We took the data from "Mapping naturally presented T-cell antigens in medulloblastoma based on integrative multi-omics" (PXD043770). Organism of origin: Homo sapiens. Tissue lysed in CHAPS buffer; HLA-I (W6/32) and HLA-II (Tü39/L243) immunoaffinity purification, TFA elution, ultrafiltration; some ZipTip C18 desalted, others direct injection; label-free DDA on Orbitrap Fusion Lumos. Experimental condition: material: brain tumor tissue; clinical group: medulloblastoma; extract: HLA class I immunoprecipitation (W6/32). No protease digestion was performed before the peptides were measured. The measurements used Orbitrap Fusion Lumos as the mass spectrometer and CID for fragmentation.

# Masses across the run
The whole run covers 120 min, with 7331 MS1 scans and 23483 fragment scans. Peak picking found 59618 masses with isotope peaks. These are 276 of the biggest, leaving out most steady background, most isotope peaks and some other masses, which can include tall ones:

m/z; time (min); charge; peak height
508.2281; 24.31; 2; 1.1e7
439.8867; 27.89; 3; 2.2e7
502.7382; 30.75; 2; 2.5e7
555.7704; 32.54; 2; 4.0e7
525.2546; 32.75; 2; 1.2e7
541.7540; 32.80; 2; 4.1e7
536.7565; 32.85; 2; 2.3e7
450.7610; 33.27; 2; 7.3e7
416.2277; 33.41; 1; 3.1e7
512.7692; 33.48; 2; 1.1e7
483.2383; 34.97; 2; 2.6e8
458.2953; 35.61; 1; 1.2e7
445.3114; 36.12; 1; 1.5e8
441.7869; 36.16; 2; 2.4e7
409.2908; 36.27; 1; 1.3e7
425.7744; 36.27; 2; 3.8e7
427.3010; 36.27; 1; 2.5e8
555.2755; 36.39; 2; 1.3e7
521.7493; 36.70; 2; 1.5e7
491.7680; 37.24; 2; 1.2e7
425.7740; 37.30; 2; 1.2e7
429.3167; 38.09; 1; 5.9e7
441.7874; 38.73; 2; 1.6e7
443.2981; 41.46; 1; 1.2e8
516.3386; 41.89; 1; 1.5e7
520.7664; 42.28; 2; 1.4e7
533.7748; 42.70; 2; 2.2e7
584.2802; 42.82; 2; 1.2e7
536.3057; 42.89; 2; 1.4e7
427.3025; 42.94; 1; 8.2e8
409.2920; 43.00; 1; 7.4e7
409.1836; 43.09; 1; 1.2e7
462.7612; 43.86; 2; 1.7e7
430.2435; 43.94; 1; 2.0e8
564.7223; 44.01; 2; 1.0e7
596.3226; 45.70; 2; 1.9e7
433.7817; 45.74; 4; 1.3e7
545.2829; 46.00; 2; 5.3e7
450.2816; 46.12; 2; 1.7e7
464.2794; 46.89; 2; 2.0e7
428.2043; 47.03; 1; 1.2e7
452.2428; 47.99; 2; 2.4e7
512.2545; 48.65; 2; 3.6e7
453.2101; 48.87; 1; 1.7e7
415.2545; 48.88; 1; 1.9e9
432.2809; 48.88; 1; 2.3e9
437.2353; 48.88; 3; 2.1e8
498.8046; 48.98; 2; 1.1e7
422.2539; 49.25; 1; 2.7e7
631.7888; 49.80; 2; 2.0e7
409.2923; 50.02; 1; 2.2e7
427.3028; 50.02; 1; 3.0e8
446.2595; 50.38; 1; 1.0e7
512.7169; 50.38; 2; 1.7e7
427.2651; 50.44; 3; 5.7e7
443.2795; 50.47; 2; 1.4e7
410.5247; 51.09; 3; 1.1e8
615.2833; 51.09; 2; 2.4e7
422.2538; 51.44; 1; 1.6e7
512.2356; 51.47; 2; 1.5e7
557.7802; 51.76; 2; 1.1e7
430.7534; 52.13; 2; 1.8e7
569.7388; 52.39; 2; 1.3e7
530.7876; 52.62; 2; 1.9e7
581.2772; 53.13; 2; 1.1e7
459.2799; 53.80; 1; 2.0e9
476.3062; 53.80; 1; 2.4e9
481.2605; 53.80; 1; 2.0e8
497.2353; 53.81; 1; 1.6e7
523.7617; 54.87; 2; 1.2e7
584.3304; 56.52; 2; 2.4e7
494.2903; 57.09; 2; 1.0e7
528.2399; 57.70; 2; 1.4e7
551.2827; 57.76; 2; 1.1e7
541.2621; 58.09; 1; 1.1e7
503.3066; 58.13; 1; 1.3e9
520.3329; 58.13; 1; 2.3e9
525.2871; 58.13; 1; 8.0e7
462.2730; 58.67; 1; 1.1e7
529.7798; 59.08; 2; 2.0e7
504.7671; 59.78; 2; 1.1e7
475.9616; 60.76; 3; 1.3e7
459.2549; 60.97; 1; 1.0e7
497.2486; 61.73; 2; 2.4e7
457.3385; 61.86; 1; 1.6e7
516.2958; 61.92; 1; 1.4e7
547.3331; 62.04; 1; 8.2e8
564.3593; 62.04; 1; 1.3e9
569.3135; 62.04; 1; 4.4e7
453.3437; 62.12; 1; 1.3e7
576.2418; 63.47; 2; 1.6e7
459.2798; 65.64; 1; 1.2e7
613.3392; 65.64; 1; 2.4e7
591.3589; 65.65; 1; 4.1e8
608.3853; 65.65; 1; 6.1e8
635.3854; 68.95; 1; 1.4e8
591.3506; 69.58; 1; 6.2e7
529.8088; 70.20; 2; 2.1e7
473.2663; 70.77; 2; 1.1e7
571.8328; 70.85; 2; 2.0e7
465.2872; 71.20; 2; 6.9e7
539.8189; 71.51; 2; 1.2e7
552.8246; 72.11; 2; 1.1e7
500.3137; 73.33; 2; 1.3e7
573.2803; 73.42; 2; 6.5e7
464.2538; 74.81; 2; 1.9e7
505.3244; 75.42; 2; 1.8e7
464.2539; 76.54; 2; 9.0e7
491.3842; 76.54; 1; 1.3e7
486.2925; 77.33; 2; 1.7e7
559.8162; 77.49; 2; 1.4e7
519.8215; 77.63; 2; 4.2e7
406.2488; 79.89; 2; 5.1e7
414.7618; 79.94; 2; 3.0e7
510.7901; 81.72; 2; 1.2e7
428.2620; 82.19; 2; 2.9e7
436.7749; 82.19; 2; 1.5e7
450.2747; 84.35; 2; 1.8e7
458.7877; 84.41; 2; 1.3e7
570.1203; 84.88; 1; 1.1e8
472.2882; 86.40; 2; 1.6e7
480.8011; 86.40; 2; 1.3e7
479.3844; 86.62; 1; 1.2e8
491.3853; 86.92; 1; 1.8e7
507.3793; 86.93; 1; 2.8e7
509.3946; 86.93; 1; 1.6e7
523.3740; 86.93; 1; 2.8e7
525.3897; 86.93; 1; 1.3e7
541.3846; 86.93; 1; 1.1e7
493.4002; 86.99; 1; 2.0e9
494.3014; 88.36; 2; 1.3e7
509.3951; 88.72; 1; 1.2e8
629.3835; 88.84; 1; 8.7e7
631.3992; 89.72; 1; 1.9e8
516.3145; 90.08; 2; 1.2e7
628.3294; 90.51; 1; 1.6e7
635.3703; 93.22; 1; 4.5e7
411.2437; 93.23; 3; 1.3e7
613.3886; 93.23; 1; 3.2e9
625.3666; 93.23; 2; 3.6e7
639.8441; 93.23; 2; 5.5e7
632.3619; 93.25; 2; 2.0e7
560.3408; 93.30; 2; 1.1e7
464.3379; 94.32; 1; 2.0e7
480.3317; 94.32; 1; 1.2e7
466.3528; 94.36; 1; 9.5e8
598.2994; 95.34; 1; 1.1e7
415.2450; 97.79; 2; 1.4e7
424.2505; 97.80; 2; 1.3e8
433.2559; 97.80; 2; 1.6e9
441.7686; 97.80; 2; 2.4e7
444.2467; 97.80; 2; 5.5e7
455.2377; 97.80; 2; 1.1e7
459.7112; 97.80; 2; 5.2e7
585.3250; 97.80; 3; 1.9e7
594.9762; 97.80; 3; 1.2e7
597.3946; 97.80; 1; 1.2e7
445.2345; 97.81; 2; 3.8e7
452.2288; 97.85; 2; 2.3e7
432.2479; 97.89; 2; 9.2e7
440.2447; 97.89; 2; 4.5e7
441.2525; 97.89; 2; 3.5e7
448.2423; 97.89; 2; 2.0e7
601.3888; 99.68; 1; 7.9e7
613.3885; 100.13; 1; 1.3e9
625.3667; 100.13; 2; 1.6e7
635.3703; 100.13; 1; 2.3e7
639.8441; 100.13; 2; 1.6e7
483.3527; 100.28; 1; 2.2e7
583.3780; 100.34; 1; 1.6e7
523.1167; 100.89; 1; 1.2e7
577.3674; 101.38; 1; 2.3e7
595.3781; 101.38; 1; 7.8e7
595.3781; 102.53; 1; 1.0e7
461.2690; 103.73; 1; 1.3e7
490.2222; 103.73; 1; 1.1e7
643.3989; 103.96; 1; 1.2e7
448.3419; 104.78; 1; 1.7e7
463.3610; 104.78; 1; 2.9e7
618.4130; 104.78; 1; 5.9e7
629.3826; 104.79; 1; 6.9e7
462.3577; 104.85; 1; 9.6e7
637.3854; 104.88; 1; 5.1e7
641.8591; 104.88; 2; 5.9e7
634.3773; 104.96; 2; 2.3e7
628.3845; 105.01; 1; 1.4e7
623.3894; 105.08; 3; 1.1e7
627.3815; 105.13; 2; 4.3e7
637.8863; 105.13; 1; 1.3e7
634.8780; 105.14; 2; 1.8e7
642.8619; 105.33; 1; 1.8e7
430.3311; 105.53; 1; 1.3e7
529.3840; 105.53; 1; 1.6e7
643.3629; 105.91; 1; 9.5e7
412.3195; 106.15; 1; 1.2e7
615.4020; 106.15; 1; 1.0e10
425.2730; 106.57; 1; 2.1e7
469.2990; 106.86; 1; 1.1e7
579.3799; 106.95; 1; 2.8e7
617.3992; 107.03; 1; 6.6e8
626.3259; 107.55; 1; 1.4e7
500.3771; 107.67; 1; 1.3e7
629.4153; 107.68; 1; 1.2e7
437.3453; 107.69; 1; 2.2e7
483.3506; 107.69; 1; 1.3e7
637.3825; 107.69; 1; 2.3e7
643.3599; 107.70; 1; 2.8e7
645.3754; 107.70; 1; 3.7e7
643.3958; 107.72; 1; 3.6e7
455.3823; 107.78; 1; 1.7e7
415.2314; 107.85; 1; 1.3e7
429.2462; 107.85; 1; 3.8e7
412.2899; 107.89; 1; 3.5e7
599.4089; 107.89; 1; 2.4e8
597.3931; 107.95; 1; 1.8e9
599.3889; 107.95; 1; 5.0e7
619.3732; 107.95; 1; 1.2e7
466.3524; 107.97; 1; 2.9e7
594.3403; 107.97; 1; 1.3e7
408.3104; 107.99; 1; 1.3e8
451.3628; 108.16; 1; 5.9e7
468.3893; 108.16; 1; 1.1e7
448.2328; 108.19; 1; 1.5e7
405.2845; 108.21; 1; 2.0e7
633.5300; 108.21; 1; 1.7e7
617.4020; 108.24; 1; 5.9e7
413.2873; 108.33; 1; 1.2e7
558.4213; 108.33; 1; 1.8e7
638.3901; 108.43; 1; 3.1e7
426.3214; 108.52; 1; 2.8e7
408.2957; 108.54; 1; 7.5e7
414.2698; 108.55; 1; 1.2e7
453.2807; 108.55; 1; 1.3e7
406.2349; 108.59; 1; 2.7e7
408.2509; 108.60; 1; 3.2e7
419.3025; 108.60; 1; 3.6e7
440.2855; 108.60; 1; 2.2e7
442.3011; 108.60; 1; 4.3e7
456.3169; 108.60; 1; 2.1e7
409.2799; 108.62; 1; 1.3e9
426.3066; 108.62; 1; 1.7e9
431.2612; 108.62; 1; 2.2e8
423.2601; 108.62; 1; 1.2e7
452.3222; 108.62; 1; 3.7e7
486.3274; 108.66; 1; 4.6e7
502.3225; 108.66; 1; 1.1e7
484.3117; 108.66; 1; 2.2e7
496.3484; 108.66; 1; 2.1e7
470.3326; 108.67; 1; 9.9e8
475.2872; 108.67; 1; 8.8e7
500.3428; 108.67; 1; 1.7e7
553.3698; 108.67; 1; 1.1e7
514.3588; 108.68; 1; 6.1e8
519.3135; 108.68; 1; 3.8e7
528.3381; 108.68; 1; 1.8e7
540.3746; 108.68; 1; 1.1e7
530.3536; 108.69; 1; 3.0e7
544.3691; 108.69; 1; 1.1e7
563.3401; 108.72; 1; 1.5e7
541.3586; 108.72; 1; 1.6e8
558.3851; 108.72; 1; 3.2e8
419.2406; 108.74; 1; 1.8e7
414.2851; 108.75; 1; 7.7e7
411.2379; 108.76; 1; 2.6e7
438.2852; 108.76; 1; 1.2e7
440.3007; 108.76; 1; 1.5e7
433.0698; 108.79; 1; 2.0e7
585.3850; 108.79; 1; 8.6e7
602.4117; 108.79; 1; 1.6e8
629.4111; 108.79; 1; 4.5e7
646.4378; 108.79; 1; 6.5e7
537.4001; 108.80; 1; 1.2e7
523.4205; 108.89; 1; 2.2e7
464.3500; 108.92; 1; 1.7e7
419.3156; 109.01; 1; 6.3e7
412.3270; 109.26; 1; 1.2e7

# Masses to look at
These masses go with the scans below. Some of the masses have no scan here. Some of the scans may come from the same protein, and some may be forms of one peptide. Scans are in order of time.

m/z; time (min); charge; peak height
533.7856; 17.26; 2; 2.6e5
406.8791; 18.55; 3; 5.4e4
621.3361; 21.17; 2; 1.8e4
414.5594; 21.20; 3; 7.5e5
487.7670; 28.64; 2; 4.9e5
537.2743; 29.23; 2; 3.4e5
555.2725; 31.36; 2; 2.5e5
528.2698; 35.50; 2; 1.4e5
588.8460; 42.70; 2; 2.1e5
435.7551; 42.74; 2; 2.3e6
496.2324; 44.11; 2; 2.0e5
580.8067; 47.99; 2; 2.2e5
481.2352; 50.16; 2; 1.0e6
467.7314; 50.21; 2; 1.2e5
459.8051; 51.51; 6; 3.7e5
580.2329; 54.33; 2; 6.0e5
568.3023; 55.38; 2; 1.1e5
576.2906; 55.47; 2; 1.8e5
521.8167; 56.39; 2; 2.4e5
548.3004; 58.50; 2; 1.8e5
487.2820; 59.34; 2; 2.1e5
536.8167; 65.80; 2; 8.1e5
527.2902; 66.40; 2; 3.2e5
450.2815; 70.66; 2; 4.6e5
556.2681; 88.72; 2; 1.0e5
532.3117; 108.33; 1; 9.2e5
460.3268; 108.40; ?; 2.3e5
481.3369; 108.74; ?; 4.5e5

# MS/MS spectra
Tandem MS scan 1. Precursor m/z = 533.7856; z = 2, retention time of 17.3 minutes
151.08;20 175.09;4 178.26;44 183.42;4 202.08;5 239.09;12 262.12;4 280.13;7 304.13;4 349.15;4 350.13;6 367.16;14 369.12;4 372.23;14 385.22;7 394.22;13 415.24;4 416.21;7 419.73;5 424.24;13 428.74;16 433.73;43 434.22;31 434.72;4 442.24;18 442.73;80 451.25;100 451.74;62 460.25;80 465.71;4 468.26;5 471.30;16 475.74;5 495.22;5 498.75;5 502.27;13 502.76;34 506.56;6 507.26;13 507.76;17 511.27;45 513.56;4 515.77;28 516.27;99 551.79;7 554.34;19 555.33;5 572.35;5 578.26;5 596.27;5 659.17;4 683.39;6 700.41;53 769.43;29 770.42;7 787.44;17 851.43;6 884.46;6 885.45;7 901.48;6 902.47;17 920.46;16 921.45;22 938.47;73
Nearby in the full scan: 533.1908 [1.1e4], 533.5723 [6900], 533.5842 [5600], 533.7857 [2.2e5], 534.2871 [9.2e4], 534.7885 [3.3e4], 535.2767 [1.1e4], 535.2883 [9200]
What it could be:
#1 KSRVTQSNF [almost certain]
Source protein: Non-selective voltage-gated ion channel VDAC1 (VDAC1, P21796)
Peak labels: int(SN) (202.08); y2-H2O (262.12); y2 (280.13); y3-H2O (349.15); y3-NH3 (350.13); y3 (367.16); b3 (372.23); b7-H2O++ (385.22); b7++ (394.22); int(VTQS) (416.21); b8-H2O++ (442.24); b8-NH3++ (442.73); b8++ (451.25); b4 (471.30); y4 (495.22); b5-H2O (554.34); b5-NH3 (555.33); b5 (572.35); y5-H2O (578.26); y5 (596.27); b6-NH3 (683.39); b6 (700.41); b7-H2O (769.43); b7-NH3 (770.42); b7 (787.44); y7 (851.43); b8-NH3 (884.46); b8 (901.48); y8-H2O (920.46); y8-NH3 (921.45); y8 (938.47)

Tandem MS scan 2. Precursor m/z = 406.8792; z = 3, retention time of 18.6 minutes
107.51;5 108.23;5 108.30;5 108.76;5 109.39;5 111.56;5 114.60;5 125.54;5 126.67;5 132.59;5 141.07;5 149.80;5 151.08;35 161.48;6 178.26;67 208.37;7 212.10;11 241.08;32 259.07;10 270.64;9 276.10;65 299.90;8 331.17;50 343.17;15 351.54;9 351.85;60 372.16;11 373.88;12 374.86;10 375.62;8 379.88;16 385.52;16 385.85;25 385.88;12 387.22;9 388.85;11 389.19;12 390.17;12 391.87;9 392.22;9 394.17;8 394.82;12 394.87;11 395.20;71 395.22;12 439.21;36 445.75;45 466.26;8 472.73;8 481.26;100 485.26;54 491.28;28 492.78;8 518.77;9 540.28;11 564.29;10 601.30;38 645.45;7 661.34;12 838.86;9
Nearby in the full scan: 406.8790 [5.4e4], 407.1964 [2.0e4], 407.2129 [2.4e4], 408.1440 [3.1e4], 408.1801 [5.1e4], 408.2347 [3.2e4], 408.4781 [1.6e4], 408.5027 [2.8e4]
What it could be:
#1 QEATKPNRQF [almost certain]
Source protein: Succinate dehydrogenase assembly factor 3, mitochondrial (SDHAF3, Q9NRP4)
Peak labels: b2-NH3 (241.08); b5-H2O++ (270.64); y5++ (331.17); y6++ (395.22); y7++ (445.75); y8++ (481.26); b9-NH3++ (518.77); b5-H2O (540.28); y4 (564.29); y5 (661.34)

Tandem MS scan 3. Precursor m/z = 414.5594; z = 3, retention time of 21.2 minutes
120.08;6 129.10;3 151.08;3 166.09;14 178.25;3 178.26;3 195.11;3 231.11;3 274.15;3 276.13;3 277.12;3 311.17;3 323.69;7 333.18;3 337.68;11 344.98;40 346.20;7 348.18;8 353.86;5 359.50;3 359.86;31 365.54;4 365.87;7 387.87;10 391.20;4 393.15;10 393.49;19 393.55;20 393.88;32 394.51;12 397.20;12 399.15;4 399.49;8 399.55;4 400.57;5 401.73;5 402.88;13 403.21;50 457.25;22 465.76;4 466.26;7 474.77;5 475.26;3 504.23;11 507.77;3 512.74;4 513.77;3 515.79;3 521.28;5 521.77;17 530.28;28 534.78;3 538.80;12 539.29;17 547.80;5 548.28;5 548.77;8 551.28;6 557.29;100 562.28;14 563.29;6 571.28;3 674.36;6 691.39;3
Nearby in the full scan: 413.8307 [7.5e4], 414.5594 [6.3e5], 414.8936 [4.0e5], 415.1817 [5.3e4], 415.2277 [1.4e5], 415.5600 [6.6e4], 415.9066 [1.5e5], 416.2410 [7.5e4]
What it could be:
#1 KSRGYVKEQF [almost certain]
Source protein: Small ribosomal subunit protein eS10 (RPS10, P46783)
Peak labels: imm(F) (120.08); y1 (166.09); y2-H2O (276.13); y2-NH3 (277.12); b6-NH3++ (337.68); b6++ (346.20); b7-NH3++ (401.73); b8-H2O++ (465.76); b8-NH3++ (466.26); b8++ (474.77); y8++ (513.77); b9-NH3++ (530.28); b9++ (538.80); y9-H2O++ (548.28); y9-NH3++ (548.77); y4 (551.28); y9++ (557.29); b6-NH3 (674.36); b6 (691.39)

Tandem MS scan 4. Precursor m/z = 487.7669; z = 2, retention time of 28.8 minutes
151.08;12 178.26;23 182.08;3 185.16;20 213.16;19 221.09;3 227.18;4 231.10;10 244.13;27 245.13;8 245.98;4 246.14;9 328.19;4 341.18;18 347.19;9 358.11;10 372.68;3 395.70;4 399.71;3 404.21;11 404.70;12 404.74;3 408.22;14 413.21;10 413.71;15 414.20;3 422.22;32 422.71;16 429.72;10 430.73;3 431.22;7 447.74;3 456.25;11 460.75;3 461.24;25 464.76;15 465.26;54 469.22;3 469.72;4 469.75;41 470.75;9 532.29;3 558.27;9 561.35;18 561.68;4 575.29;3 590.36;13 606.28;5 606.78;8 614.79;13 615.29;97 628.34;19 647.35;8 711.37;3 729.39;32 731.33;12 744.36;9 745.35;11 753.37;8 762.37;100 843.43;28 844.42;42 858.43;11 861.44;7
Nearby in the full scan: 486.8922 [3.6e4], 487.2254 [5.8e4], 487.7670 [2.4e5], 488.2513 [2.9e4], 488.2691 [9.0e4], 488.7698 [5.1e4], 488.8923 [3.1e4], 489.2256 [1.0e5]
What it could be:
#1 IVDRGSTNL [almost certain]
Source protein: Alpha-adducin (ADD1, P35611)
Peak labels: a2 (185.16); b2 (213.16); y2 (246.14); b3 (328.19); y3 (347.19); y7-H2O++ (372.68); b8-H2O++ (413.21); b8-NH3++ (413.71); b8++ (422.22); y8-NH3++ (422.71); y8++ (431.22); b6 (628.34); y6 (647.35); b7-H2O (711.37); b7 (729.39); y7-H2O (744.36); y7-NH3 (745.35); y7 (762.37); b8 (843.43); y8-NH3 (844.42); y8 (861.44)

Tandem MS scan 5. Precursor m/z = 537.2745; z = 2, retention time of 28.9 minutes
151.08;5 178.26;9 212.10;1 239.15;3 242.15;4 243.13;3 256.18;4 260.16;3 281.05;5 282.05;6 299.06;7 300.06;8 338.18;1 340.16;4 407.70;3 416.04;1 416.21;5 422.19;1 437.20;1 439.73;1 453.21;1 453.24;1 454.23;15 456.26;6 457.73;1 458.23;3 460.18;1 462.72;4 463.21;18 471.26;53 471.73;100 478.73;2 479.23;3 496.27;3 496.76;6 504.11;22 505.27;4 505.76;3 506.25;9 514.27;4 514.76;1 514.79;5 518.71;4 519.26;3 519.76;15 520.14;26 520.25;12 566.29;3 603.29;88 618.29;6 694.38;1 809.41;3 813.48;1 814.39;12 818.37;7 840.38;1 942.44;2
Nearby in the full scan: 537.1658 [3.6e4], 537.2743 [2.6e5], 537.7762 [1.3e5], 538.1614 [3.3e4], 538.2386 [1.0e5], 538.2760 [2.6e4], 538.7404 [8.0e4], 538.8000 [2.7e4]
What it could be:
#1 VRAEM[Oxidation]PNQL [almost certain]
Source protein: Phosphatidylinositol 4,5-bisphosphate 3-kinase catalytic subunit gamma isoform (PIK3CG, P48736)
Peak labels: int(PN) (212.10); b2-NH3 (239.15); y2-H2O (242.15); y2-NH3 (243.13); b2 (256.18); y2 (260.16); int(PNQ) (340.16); b7++ (407.70); y4-H2O (453.24); y4-NH3 (454.23); b4 (456.26); b8-H2O++ (462.72); b8-NH3++ (463.21); y4 (471.26); b8++ (471.73); y8-H2O++ (478.73); y8-NH3++ (479.23); precursor-CH4SO++ (505.27); b5 (603.29); y5 (618.29); b7 (814.39); y7 (818.37); b8 (942.44)

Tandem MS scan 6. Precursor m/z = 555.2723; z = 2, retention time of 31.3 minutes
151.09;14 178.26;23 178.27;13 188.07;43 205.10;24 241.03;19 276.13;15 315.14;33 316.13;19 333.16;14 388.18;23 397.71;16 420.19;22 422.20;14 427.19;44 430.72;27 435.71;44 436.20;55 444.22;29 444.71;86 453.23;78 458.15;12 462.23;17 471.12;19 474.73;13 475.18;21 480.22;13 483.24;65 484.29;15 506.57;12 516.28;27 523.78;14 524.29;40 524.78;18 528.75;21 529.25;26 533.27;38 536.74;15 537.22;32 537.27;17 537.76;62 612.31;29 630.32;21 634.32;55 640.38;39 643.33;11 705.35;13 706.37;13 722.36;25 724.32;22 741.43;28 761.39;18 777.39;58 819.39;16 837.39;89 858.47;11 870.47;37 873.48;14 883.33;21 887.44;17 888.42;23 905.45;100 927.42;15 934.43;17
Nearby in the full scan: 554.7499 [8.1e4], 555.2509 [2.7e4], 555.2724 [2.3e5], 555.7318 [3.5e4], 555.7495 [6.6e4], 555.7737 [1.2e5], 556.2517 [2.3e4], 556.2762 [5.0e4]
What it could be:
#1 GSKDKNFQW [almost certain]
Source protein: E3 SUMO-protein ligase RanBP2 (RANBP2, P49792)
Peak labels: y1 (205.10); int(FQ) (276.13); y2-H2O (315.14); y2-NH3 (316.13); y2 (333.16); b4 (388.18); b8-H2O++ (444.22); b8-NH3++ (444.71); b8++ (453.23); y7-NH3++ (474.73); y3 (480.22); y7++ (483.24); b5 (516.28); b6-H2O (612.31); b6 (630.32); y5 (722.36); b7 (777.39); y6 (837.39); b8-H2O (887.44); b8-NH3 (888.42); b8 (905.45)
Probably mixed in: SSDNATLTHY, 2+, precursor 554.75. Ions: y3 (420.19); b5 (475.18); y4 (533.27); y5 (634.32); b9 (927.42); y8 (934.43)

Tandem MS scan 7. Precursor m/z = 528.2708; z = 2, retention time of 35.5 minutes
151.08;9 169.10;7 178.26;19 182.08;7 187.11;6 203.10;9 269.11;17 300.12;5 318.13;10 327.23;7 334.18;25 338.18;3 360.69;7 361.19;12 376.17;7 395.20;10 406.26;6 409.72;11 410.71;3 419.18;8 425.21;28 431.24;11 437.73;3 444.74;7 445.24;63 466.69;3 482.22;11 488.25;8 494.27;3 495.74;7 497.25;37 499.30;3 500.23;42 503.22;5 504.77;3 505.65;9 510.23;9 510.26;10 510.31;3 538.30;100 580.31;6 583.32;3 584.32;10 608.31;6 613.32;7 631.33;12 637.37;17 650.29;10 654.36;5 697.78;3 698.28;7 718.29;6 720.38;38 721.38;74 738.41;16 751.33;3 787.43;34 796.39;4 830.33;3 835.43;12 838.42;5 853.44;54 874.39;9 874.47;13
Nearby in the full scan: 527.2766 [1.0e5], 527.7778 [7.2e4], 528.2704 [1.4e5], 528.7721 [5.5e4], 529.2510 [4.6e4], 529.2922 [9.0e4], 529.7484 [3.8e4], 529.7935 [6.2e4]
What it could be:
#1 TTDTVIRSY [almost certain]
Source protein: SET domain-containing protein 4 (SETD4, Q9NVD3)
Peak labels: y1 (182.08); b2 (203.10); y2 (269.11); b3-H2O (300.12); b3 (318.13); y6-NH3++ (361.19); b4 (419.18); y3 (425.21); b8++ (437.73); b5-H2O (500.23); y4 (538.30); b6-H2O (613.32); b6 (631.33); y5 (637.37); y6-NH3 (721.38); y6 (738.41); b7 (787.43); y7-H2O (835.43); y7 (853.44); b8 (874.47)

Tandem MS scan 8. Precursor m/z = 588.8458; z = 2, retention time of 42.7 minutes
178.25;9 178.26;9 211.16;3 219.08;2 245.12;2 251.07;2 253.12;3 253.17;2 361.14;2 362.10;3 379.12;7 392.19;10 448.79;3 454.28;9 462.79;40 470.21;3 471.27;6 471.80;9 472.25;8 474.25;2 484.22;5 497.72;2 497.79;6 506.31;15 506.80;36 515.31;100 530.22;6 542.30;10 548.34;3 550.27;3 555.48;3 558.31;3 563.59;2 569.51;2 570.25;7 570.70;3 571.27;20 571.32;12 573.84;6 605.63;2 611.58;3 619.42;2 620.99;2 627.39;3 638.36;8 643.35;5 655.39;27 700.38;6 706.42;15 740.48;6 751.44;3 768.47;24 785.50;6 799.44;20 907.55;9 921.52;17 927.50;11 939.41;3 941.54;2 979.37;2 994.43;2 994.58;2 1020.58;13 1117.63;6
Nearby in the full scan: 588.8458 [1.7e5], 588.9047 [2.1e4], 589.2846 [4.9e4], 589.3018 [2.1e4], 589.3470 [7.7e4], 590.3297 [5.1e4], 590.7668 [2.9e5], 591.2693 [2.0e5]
What it could be:
#1 RVSQALIRSF [almost certain]
Source protein: Cytochrome c oxidase subunit 7A1, mitochondrial (COX7A1, P24310)
Peak labels: y2 (253.12); y3-NH3 (392.19); b8-NH3++ (454.28); b8++ (462.79); b4 (471.27); b9-NH3++ (497.79); b9++ (506.31); b5 (542.30); a6 (627.39); b6-NH3 (638.36); b6 (655.39); y6 (706.42); a7 (740.48); b7-NH3 (751.44); b7 (768.47); b8-NH3 (907.55); y8 (921.52); b9-NH3 (994.58); y9 (1020.58)

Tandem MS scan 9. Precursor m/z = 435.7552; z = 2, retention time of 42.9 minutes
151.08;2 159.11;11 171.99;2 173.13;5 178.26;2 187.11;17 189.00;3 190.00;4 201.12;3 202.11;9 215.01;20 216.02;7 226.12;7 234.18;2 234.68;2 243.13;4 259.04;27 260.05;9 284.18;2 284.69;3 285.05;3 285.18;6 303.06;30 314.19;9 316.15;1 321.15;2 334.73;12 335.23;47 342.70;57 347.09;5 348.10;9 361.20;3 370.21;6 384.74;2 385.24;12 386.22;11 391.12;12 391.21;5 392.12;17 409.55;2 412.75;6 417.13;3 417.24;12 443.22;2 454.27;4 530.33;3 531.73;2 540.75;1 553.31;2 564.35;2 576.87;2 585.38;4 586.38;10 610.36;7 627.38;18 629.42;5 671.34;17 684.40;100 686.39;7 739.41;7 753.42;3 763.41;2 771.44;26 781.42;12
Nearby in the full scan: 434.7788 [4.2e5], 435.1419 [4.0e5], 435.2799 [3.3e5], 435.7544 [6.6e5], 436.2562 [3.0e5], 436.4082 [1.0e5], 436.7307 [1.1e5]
What it could be:
#1 VSGPLREL [almost certain]
Source protein: Na(+)/H(+) exchange regulatory cofactor NHE-RF2 (NHERF2, Q15599)
Peak labels: a2 (159.11); b2 (187.11); b3-H2O (226.12); y2-H2O (243.13); y5++ (314.19); y6++ (342.70); b7-H2O++ (361.20); b7++ (370.21); y7++ (386.22); y3 (417.24); b5 (454.27); y4 (530.33); b6 (610.36); y5 (627.38); y6 (684.40); b7 (739.41); y7-H2O (753.42); y7 (771.44)

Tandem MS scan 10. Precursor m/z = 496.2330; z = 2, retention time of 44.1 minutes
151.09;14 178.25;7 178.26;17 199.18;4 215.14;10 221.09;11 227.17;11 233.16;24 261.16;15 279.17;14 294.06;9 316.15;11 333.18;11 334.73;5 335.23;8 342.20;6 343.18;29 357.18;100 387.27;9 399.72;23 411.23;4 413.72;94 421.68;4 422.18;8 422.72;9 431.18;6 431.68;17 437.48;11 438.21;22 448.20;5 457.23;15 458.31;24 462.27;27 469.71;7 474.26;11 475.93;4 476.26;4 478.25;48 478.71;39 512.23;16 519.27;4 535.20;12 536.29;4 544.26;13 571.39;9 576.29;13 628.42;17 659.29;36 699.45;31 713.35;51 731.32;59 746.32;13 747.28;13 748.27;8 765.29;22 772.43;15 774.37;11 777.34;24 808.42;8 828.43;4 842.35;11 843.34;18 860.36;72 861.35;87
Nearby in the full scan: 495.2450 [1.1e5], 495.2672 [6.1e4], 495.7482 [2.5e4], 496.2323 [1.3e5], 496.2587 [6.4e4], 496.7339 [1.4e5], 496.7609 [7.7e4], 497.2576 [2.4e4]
What it could be:
#1 IIDDSDSNL [about even]
#2 ILDDSDSNL [less likely]
Leucine and isoleucine cannot be told apart here.
Source protein: E3 SUMO-protein ligase RanBP2 (RANBP2, P49792) (or a close relative)
Peak labels for the leading candidate: a2 (199.18); b2 (227.17); y3-NH3 (316.15); y3 (333.18); b3 (342.20); y4-NH3 (431.18); y4 (448.20); b4 (457.23); b5 (544.26); b6 (659.29); b7 (746.32); y7-H2O (747.28); y7-NH3 (748.27); y7 (765.29); b8-H2O (842.35); b8-NH3 (843.34); b8 (860.36); y8-NH3 (861.35)

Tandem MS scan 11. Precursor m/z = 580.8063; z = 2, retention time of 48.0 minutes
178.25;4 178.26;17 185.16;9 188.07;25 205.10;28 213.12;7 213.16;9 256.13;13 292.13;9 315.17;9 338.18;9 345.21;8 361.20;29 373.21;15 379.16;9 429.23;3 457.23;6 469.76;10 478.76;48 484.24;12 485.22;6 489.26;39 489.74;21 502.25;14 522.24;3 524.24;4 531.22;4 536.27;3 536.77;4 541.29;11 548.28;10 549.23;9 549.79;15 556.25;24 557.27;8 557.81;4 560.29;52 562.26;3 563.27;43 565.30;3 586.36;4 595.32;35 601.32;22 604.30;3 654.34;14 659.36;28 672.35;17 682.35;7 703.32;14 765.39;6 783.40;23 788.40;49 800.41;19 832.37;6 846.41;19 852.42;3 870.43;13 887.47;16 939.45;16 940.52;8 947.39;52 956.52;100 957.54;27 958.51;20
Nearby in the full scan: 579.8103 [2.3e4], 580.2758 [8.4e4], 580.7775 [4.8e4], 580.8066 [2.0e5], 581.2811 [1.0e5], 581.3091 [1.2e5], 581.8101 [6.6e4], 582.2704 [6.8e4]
What it could be:
#1 TTAVEVAQRW [almost certain]
Source protein: SH3 domain-binding protein 4 (SH3BP4, Q9P0V3)
Peak labels: y1 (205.10); b3-H2O (256.13); a4 (345.21); y2 (361.20); b4 (373.21); b9-H2O++ (469.76); b9++ (478.76); b5-H2O (484.24); y3 (489.26); b5 (502.25); y4 (560.29); b6 (601.32); b7-H2O (654.34); y5 (659.36); b7 (672.35); y6 (788.40); b8 (800.41); y7 (887.47); b9 (956.52); y8 (958.51)
Probably mixed in: IVDEFAM[Oxidation]RY, 2+, precursor 580.28. Ions: b2 (213.16); y2 (338.18); b4 (457.23); y3 (485.22); y4 (556.25); b5 (604.30); y5 (703.32); y6 (832.37); y7 (947.39)

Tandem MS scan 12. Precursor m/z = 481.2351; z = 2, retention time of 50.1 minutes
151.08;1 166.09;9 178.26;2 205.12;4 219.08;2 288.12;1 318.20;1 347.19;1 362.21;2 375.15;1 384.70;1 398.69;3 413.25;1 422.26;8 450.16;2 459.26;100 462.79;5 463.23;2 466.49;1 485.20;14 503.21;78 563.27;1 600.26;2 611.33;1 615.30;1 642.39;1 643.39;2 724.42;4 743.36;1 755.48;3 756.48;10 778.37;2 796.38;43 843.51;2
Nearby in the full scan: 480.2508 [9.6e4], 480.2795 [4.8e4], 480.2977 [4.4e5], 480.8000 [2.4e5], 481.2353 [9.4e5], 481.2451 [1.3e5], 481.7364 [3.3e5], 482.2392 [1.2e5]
What it could be:
#1 TADSQPPVF [almost certain]
Source protein: Transcription intermediary factor 1-beta (TRIM28, Q13263)
Peak labels: y1 (166.09); b3 (288.12); y3 (362.21); b4 (375.15); y4 (459.26); b5-H2O (485.20); b5 (503.21); b6 (600.26); b8-H2O (778.37); b8 (796.38)

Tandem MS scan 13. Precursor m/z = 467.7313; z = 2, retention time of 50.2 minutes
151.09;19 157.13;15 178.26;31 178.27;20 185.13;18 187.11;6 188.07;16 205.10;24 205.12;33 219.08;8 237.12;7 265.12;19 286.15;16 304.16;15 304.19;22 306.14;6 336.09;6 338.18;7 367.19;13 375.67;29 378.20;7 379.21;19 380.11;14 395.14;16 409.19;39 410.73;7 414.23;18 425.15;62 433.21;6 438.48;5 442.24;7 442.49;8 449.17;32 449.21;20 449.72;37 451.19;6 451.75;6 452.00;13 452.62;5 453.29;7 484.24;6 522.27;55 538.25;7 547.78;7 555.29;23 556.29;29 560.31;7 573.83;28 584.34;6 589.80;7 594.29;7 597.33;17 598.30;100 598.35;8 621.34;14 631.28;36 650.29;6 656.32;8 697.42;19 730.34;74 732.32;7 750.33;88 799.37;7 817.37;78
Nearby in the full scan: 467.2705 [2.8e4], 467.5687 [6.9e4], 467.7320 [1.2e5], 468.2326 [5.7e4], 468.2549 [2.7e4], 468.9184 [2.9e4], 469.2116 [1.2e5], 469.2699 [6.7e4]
What it could be:
#1 ALPDSM[Oxidation]VSV [almost certain]
Source protein: Next to BRCA1 gene 1 protein (NBR1, Q14596)
Peak labels: a2 (157.13); b2 (185.13); y2-H2O (187.11); y2 (205.12); y3 (304.19); y4-H2O (433.21); int(DSM[Oxidation]V) (449.17); b5 (484.24); y5 (538.25); b6 (631.28); b7 (730.34); y7-H2O (732.32); y7 (750.33); b8-H2O (799.37); b8 (817.37)

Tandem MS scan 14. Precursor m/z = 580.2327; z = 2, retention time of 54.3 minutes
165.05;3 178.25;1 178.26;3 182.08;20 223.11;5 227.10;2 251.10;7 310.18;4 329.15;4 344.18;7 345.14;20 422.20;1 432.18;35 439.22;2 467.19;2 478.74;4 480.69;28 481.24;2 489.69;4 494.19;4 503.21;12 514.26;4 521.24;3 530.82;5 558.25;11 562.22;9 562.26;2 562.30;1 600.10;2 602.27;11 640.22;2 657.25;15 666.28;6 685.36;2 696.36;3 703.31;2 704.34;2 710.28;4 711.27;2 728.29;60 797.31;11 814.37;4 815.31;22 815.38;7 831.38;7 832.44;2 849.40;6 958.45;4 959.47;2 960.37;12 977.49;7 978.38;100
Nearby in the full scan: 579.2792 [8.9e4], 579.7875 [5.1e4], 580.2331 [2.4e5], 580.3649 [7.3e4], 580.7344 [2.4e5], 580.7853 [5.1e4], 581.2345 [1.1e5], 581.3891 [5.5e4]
What it could be:
#1 QSDYYASYY [almost certain]
Source protein: Protein transport protein Sec16A (SEC16A, O15027)
Peak labels: y1 (182.08); int(SY-CO) (223.11); int(SY) (251.10); y2 (345.14); y3 (432.18); b4 (494.19); y4 (503.21); b5-NH3 (640.22); b5 (657.25); y5 (666.28); b6-H2O (710.28); b6 (728.29); b7-H2O (797.31); b8-H2O (960.37); b8 (978.38)
Probably mixed in: LTEEETQFY, 2+, precursor 580.26. Ions: y2 (329.15); b3 (344.18); y4 (558.25); b5 (602.27); b6 (703.31); b7 (831.38)

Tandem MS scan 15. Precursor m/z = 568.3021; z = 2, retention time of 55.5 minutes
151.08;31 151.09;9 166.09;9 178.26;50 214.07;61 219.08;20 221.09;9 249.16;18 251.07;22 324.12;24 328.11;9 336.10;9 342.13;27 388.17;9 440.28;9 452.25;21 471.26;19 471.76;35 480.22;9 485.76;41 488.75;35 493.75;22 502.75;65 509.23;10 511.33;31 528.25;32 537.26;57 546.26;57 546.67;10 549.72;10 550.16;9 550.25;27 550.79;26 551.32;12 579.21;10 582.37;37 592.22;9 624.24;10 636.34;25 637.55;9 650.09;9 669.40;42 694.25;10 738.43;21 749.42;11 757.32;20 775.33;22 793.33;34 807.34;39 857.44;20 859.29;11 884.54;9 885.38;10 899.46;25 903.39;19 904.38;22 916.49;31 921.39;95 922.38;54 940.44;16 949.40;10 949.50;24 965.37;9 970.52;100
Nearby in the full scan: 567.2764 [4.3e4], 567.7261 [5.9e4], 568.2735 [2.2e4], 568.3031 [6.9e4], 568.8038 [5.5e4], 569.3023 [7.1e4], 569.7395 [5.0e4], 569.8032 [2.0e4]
What it could be:
#1 VSAEIKNDLF [highly likely]
Source protein: SH3 domain-binding protein 4 (SH3BP4, Q9P0V3)
Peak labels: y1 (166.09); b9++ (485.76); y5 (636.34); y6 (749.42); b8 (857.44); y8 (949.50); b9 (970.52)

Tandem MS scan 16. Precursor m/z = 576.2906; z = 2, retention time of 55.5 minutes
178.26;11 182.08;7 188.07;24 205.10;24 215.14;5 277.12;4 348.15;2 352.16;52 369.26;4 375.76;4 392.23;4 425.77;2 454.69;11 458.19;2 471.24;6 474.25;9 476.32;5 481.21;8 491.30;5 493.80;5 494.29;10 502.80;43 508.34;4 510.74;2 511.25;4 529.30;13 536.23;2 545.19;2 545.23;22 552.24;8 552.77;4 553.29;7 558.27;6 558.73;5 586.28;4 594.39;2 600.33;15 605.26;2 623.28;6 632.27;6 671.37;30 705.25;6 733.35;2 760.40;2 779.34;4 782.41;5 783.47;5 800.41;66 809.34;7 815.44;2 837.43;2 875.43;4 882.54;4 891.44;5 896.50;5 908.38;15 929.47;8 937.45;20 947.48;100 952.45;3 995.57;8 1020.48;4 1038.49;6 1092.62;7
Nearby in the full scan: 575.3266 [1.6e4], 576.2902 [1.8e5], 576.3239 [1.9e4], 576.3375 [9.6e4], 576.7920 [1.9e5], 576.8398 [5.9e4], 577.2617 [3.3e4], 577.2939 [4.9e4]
What it could be:
#1 ITKADAAEFW [almost certain]
Source protein: E3 ubiquitin-protein ligase CBL (CBL, P22681) (or a close relative)
Peak labels: y1 (205.10); b2 (215.14); int(EF) (277.12); int(AEF) (348.15); y2 (352.16); b9++ (474.25); y3 (481.21); y9-H2O++ (510.74); b5 (529.30); y4 (552.24); b6 (600.33); y5 (623.28); b7 (671.37); b8-H2O (782.41); b8 (800.41); y7 (809.34); b9-H2O (929.47); y8 (937.45); b9 (947.48); y9-H2O (1020.48); y9 (1038.49)

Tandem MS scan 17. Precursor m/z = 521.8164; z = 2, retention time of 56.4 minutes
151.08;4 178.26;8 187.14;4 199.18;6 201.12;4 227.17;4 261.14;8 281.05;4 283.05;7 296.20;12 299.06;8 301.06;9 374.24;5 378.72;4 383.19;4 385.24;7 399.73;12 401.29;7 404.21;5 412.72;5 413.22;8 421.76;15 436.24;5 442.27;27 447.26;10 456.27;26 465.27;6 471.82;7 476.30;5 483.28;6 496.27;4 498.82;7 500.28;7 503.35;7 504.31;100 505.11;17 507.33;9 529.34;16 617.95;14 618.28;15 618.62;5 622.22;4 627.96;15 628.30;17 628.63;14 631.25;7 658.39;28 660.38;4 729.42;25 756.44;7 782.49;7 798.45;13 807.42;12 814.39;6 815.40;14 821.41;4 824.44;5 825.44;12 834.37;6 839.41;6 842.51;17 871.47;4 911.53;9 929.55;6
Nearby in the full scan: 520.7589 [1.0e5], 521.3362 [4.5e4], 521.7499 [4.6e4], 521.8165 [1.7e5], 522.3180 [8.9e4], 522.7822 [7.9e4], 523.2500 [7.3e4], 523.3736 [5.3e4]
What it could be:
#1 ISLAEQRLL [almost certain]
Source protein: SH3 domain-binding protein 5 (SH3BP5, O60239)
Peak labels: b2 (201.12); y2-H2O (227.17); b3-H2O (296.20); b4 (385.24); b7++ (399.73); y3 (401.29); y7++ (421.76); b8-H2O++ (447.26); b8++ (456.27); y8++ (465.27); b5-H2O (496.27); y4 (529.34); y5 (658.39); y6 (729.42); b7 (798.45); y7 (842.51); b8 (911.53); y8 (929.55)

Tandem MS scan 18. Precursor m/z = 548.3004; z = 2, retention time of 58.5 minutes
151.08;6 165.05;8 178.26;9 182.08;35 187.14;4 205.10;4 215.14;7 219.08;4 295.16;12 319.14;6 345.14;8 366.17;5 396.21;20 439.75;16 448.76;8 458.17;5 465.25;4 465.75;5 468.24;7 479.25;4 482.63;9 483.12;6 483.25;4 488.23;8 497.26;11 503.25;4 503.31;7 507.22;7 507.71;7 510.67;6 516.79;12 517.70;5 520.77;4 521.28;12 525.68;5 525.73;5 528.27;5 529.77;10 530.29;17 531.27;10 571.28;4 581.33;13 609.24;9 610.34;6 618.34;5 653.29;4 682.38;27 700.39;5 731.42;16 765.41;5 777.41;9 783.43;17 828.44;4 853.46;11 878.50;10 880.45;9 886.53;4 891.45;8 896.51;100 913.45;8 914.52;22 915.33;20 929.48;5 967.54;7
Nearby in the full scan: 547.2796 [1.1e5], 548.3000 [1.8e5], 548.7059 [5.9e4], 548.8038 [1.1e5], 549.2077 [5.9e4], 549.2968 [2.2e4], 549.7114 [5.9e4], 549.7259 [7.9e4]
What it could be:
#1 ELDKLTTLY [almost certain]
Source protein: Serine/threonine-protein kinase MRCK alpha (CDC42BPA, Q5VT25)
Peak labels: y1 (182.08); a2 (215.14); y2 (295.16); y3 (396.21); b8-H2O++ (448.76); b4-H2O (468.24); y4-H2O (479.25); y4 (497.26); b5-H2O (581.33); y5 (610.34); b6-H2O (682.38); b6 (700.39); b7-H2O (783.43); y7 (853.46); a8 (886.53); b8-H2O (896.51); b8 (914.52)

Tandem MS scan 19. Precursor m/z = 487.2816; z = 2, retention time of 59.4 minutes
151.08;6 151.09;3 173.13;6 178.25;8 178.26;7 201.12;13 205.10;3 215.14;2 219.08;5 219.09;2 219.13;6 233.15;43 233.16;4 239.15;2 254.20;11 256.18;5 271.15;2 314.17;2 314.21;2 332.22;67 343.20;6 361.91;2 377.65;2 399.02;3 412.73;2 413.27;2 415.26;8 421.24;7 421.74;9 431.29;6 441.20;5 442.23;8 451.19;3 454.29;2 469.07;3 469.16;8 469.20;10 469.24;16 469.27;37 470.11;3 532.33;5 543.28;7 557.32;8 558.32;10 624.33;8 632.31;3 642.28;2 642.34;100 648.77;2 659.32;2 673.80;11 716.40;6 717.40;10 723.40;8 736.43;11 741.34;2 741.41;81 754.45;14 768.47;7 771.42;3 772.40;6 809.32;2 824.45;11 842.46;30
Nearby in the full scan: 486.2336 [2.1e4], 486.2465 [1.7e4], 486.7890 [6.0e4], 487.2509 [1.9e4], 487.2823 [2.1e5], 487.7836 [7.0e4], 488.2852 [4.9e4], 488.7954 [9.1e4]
What it could be:
#1 IAEQTVVTL [almost certain]
Source protein: Ras GTPase-activating-like protein IQGAP2 (IQGAP2, Q13576)
Peak labels: int(TV-CO) (173.13); int(TV) (201.12); y2-H2O (215.14); y2 (233.15); b3 (314.17); y3-H2O (314.21); y3 (332.22); y4-H2O (413.27); y4 (431.29); b4 (442.23); y5 (532.33); b5 (543.28); b6-H2O (624.33); b6 (642.34); b7-H2O (723.40); b7 (741.41); y7-H2O (771.42); y7-NH3 (772.40); b8-H2O (824.45); b8 (842.46)

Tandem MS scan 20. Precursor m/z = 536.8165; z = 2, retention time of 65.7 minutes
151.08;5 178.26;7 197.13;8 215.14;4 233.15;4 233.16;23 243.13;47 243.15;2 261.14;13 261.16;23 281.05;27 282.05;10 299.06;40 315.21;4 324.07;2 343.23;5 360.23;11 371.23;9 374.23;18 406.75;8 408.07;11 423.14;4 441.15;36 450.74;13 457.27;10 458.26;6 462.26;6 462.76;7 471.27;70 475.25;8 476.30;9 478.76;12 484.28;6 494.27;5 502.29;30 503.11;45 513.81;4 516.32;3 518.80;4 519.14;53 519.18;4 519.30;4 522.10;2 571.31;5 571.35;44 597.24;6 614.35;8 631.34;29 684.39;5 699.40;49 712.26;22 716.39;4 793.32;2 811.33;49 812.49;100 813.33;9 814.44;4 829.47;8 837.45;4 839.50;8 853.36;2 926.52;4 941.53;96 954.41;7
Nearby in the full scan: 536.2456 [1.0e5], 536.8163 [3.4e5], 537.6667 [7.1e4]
What it could be:
#1 KLTDIQIEL [almost certain]
Source protein: Janus kinase and microtubule-interacting protein 2 (JAKMIP2, Q96AA8) (or a close relative)
Peak labels: int(LT-H2O) (197.13); int(LT) (215.14); y2-H2O (243.13); y2 (261.14); b3 (343.23); y3 (374.23); b7++ (406.75); b4 (458.26); b8-H2O++ (462.26); b8-H2O++ iso1 (462.76); b8++ (471.27); y4-H2O (484.28); y4 (502.29); b5 (571.35); b6 (699.40); b7 (812.49); y8-H2O (926.52); b8 (941.53)

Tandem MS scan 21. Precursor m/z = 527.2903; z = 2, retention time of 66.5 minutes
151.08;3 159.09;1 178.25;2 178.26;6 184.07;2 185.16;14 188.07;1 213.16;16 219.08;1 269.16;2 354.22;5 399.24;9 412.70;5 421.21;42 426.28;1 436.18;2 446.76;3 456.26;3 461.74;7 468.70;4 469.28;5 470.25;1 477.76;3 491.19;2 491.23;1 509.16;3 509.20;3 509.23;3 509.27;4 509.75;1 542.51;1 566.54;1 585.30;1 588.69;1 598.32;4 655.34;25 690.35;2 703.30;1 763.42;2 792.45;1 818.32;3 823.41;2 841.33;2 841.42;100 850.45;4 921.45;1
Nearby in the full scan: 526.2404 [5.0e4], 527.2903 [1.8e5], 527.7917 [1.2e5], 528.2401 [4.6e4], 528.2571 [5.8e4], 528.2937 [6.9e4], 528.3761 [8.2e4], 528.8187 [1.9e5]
What it could be:
#1 VLWGETVHL [almost certain]
Source protein: Mitogen-activated protein kinase kinase kinase 8 (MAP3K8, P41279)
Peak labels: imm(W) (159.09); a2 (185.16); b2 (213.16); y2 (269.16); b3 (399.24); y7++ (421.21); b4 (456.26); b8++ (461.74); y4 (469.28); y8++ (477.76); b5 (585.30); y5 (598.32); y6 (655.34); y7-H2O (823.41); y7 (841.42)

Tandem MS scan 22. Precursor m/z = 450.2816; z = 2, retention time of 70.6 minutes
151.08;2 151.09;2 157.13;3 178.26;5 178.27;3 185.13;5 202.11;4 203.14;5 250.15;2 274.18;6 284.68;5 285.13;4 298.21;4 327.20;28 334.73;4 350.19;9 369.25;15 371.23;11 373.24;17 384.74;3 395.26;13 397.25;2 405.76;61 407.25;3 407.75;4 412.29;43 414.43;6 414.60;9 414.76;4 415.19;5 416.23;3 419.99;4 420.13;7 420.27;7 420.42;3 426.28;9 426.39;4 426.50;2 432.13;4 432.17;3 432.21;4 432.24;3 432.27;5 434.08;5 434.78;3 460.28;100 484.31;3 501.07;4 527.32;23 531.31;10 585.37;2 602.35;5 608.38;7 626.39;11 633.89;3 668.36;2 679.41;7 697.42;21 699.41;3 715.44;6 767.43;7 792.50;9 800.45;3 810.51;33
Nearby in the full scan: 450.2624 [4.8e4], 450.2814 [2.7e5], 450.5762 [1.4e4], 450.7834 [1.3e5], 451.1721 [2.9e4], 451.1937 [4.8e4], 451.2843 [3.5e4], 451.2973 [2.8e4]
What it could be:
#1 ALLAASVALA [almost certain]
Source protein: Neuronal pentraxin-2 (NPTX2, P47972)
Peak labels: a2 (157.13); b2 (185.13); y2 (203.14); y3 (274.18); b3 (298.21); b4 (369.25); int(SVAL) (371.23); y4 (373.24); y5 (460.28); b6 (527.32); y6 (531.31); y7 (602.35); b7-H2O (608.38); b7 (626.39); b8-H2O (679.41); b8 (697.42); y8 (715.44); b9-H2O (792.50); b9 (810.51)

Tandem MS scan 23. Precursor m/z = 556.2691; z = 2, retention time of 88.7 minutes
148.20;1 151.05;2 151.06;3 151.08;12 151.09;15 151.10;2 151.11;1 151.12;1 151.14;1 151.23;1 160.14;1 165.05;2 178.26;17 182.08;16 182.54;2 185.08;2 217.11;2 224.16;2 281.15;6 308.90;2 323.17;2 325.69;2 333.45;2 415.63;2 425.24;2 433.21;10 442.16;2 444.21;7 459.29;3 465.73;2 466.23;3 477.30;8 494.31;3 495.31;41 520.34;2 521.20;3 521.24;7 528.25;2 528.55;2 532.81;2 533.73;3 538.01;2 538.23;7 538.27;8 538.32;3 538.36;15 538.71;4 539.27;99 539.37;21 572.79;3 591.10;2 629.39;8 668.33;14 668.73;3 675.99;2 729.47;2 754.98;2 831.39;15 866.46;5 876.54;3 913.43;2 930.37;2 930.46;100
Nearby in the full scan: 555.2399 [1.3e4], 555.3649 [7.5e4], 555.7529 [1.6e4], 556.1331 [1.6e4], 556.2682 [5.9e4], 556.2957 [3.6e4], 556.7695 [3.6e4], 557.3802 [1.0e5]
What it could be:
#1 [Gln->pyro-Glu]-QTDNIIYVY [almost certain]
Source protein: Intraflagellar transport protein 172 homolog (IFT172, Q9UG01)
Peak labels: y1 (182.08); y2 (281.15); b4 (442.16); y3 (444.21); b6 (668.33); b7 (831.39); b8-NH3 (913.43); b8 (930.46)

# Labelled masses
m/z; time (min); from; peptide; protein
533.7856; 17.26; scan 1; KSRVTQSNF; VDAC1
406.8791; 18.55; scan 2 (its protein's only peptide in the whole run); QEATKPNRQF; SDHAF3 (rests on one peptide)
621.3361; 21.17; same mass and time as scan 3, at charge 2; KSRGYVKEQF; RPS10
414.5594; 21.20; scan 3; KSRGYVKEQF; RPS10
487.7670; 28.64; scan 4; IVDRGSTNL; ADD1
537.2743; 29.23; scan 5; VRAEM[Oxidation]PNQL; PIK3CG
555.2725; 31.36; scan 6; GSKDKNFQW; RANBP2
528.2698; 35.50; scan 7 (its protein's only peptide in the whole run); TTDTVIRSY; SETD4 (rests on one peptide)
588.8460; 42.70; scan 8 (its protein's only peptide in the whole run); RVSQALIRSF; COX7A1 (rests on one peptide)
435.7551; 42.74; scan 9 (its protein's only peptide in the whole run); VSGPLREL; NHERF2 (rests on one peptide)
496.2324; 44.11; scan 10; IIDDSDSNL (I or L uncertain); RANBP2 (or a close relative)
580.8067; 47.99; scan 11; TTAVEVAQRW; SH3BP4
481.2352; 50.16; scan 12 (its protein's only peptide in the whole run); TADSQPPVF; TRIM28 (rests on one peptide)
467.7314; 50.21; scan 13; ALPDSM[Oxidation]VSV; NBR1
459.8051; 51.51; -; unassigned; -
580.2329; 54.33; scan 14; QSDYYASYY; SEC16A
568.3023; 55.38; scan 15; VSAEIKNDLF; SH3BP4
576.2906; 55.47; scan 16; ITKADAAEFW; CBL (or a close relative)
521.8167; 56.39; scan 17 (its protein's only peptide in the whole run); ISLAEQRLL; SH3BP5 (rests on one peptide)
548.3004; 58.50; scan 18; ELDKLTTLY; CDC42BPA
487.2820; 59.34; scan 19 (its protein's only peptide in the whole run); IAEQTVVTL; IQGAP2 (rests on one peptide)
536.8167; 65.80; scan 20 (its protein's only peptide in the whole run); KLTDIQIEL; JAKMIP2 (or a close relative) (rests on one peptide)
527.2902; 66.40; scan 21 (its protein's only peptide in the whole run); VLWGETVHL; MAP3K8 (rests on one peptide)
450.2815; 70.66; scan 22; ALLAASVALA; NPTX2
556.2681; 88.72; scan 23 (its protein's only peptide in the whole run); [Gln->pyro-Glu]-QTDNIIYVY; IFT172 (rests on one peptide)
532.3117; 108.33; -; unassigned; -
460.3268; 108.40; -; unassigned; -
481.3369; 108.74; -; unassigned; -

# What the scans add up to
- Scans 6 and 10: 2 peptides of E3 SUMO-protein ligase RanBP2 (RANBP2, P49792). These scans cover residues 721-729 and 2864-2872 of its 3224 residues. 1 of the peptides could also come from a close relative.
- Scans 11 and 15: 2 peptides of SH3 domain-binding protein 4 (SH3BP4, Q9P0V3). These scans cover residues 397-406 and 848-857 of its 963 residues.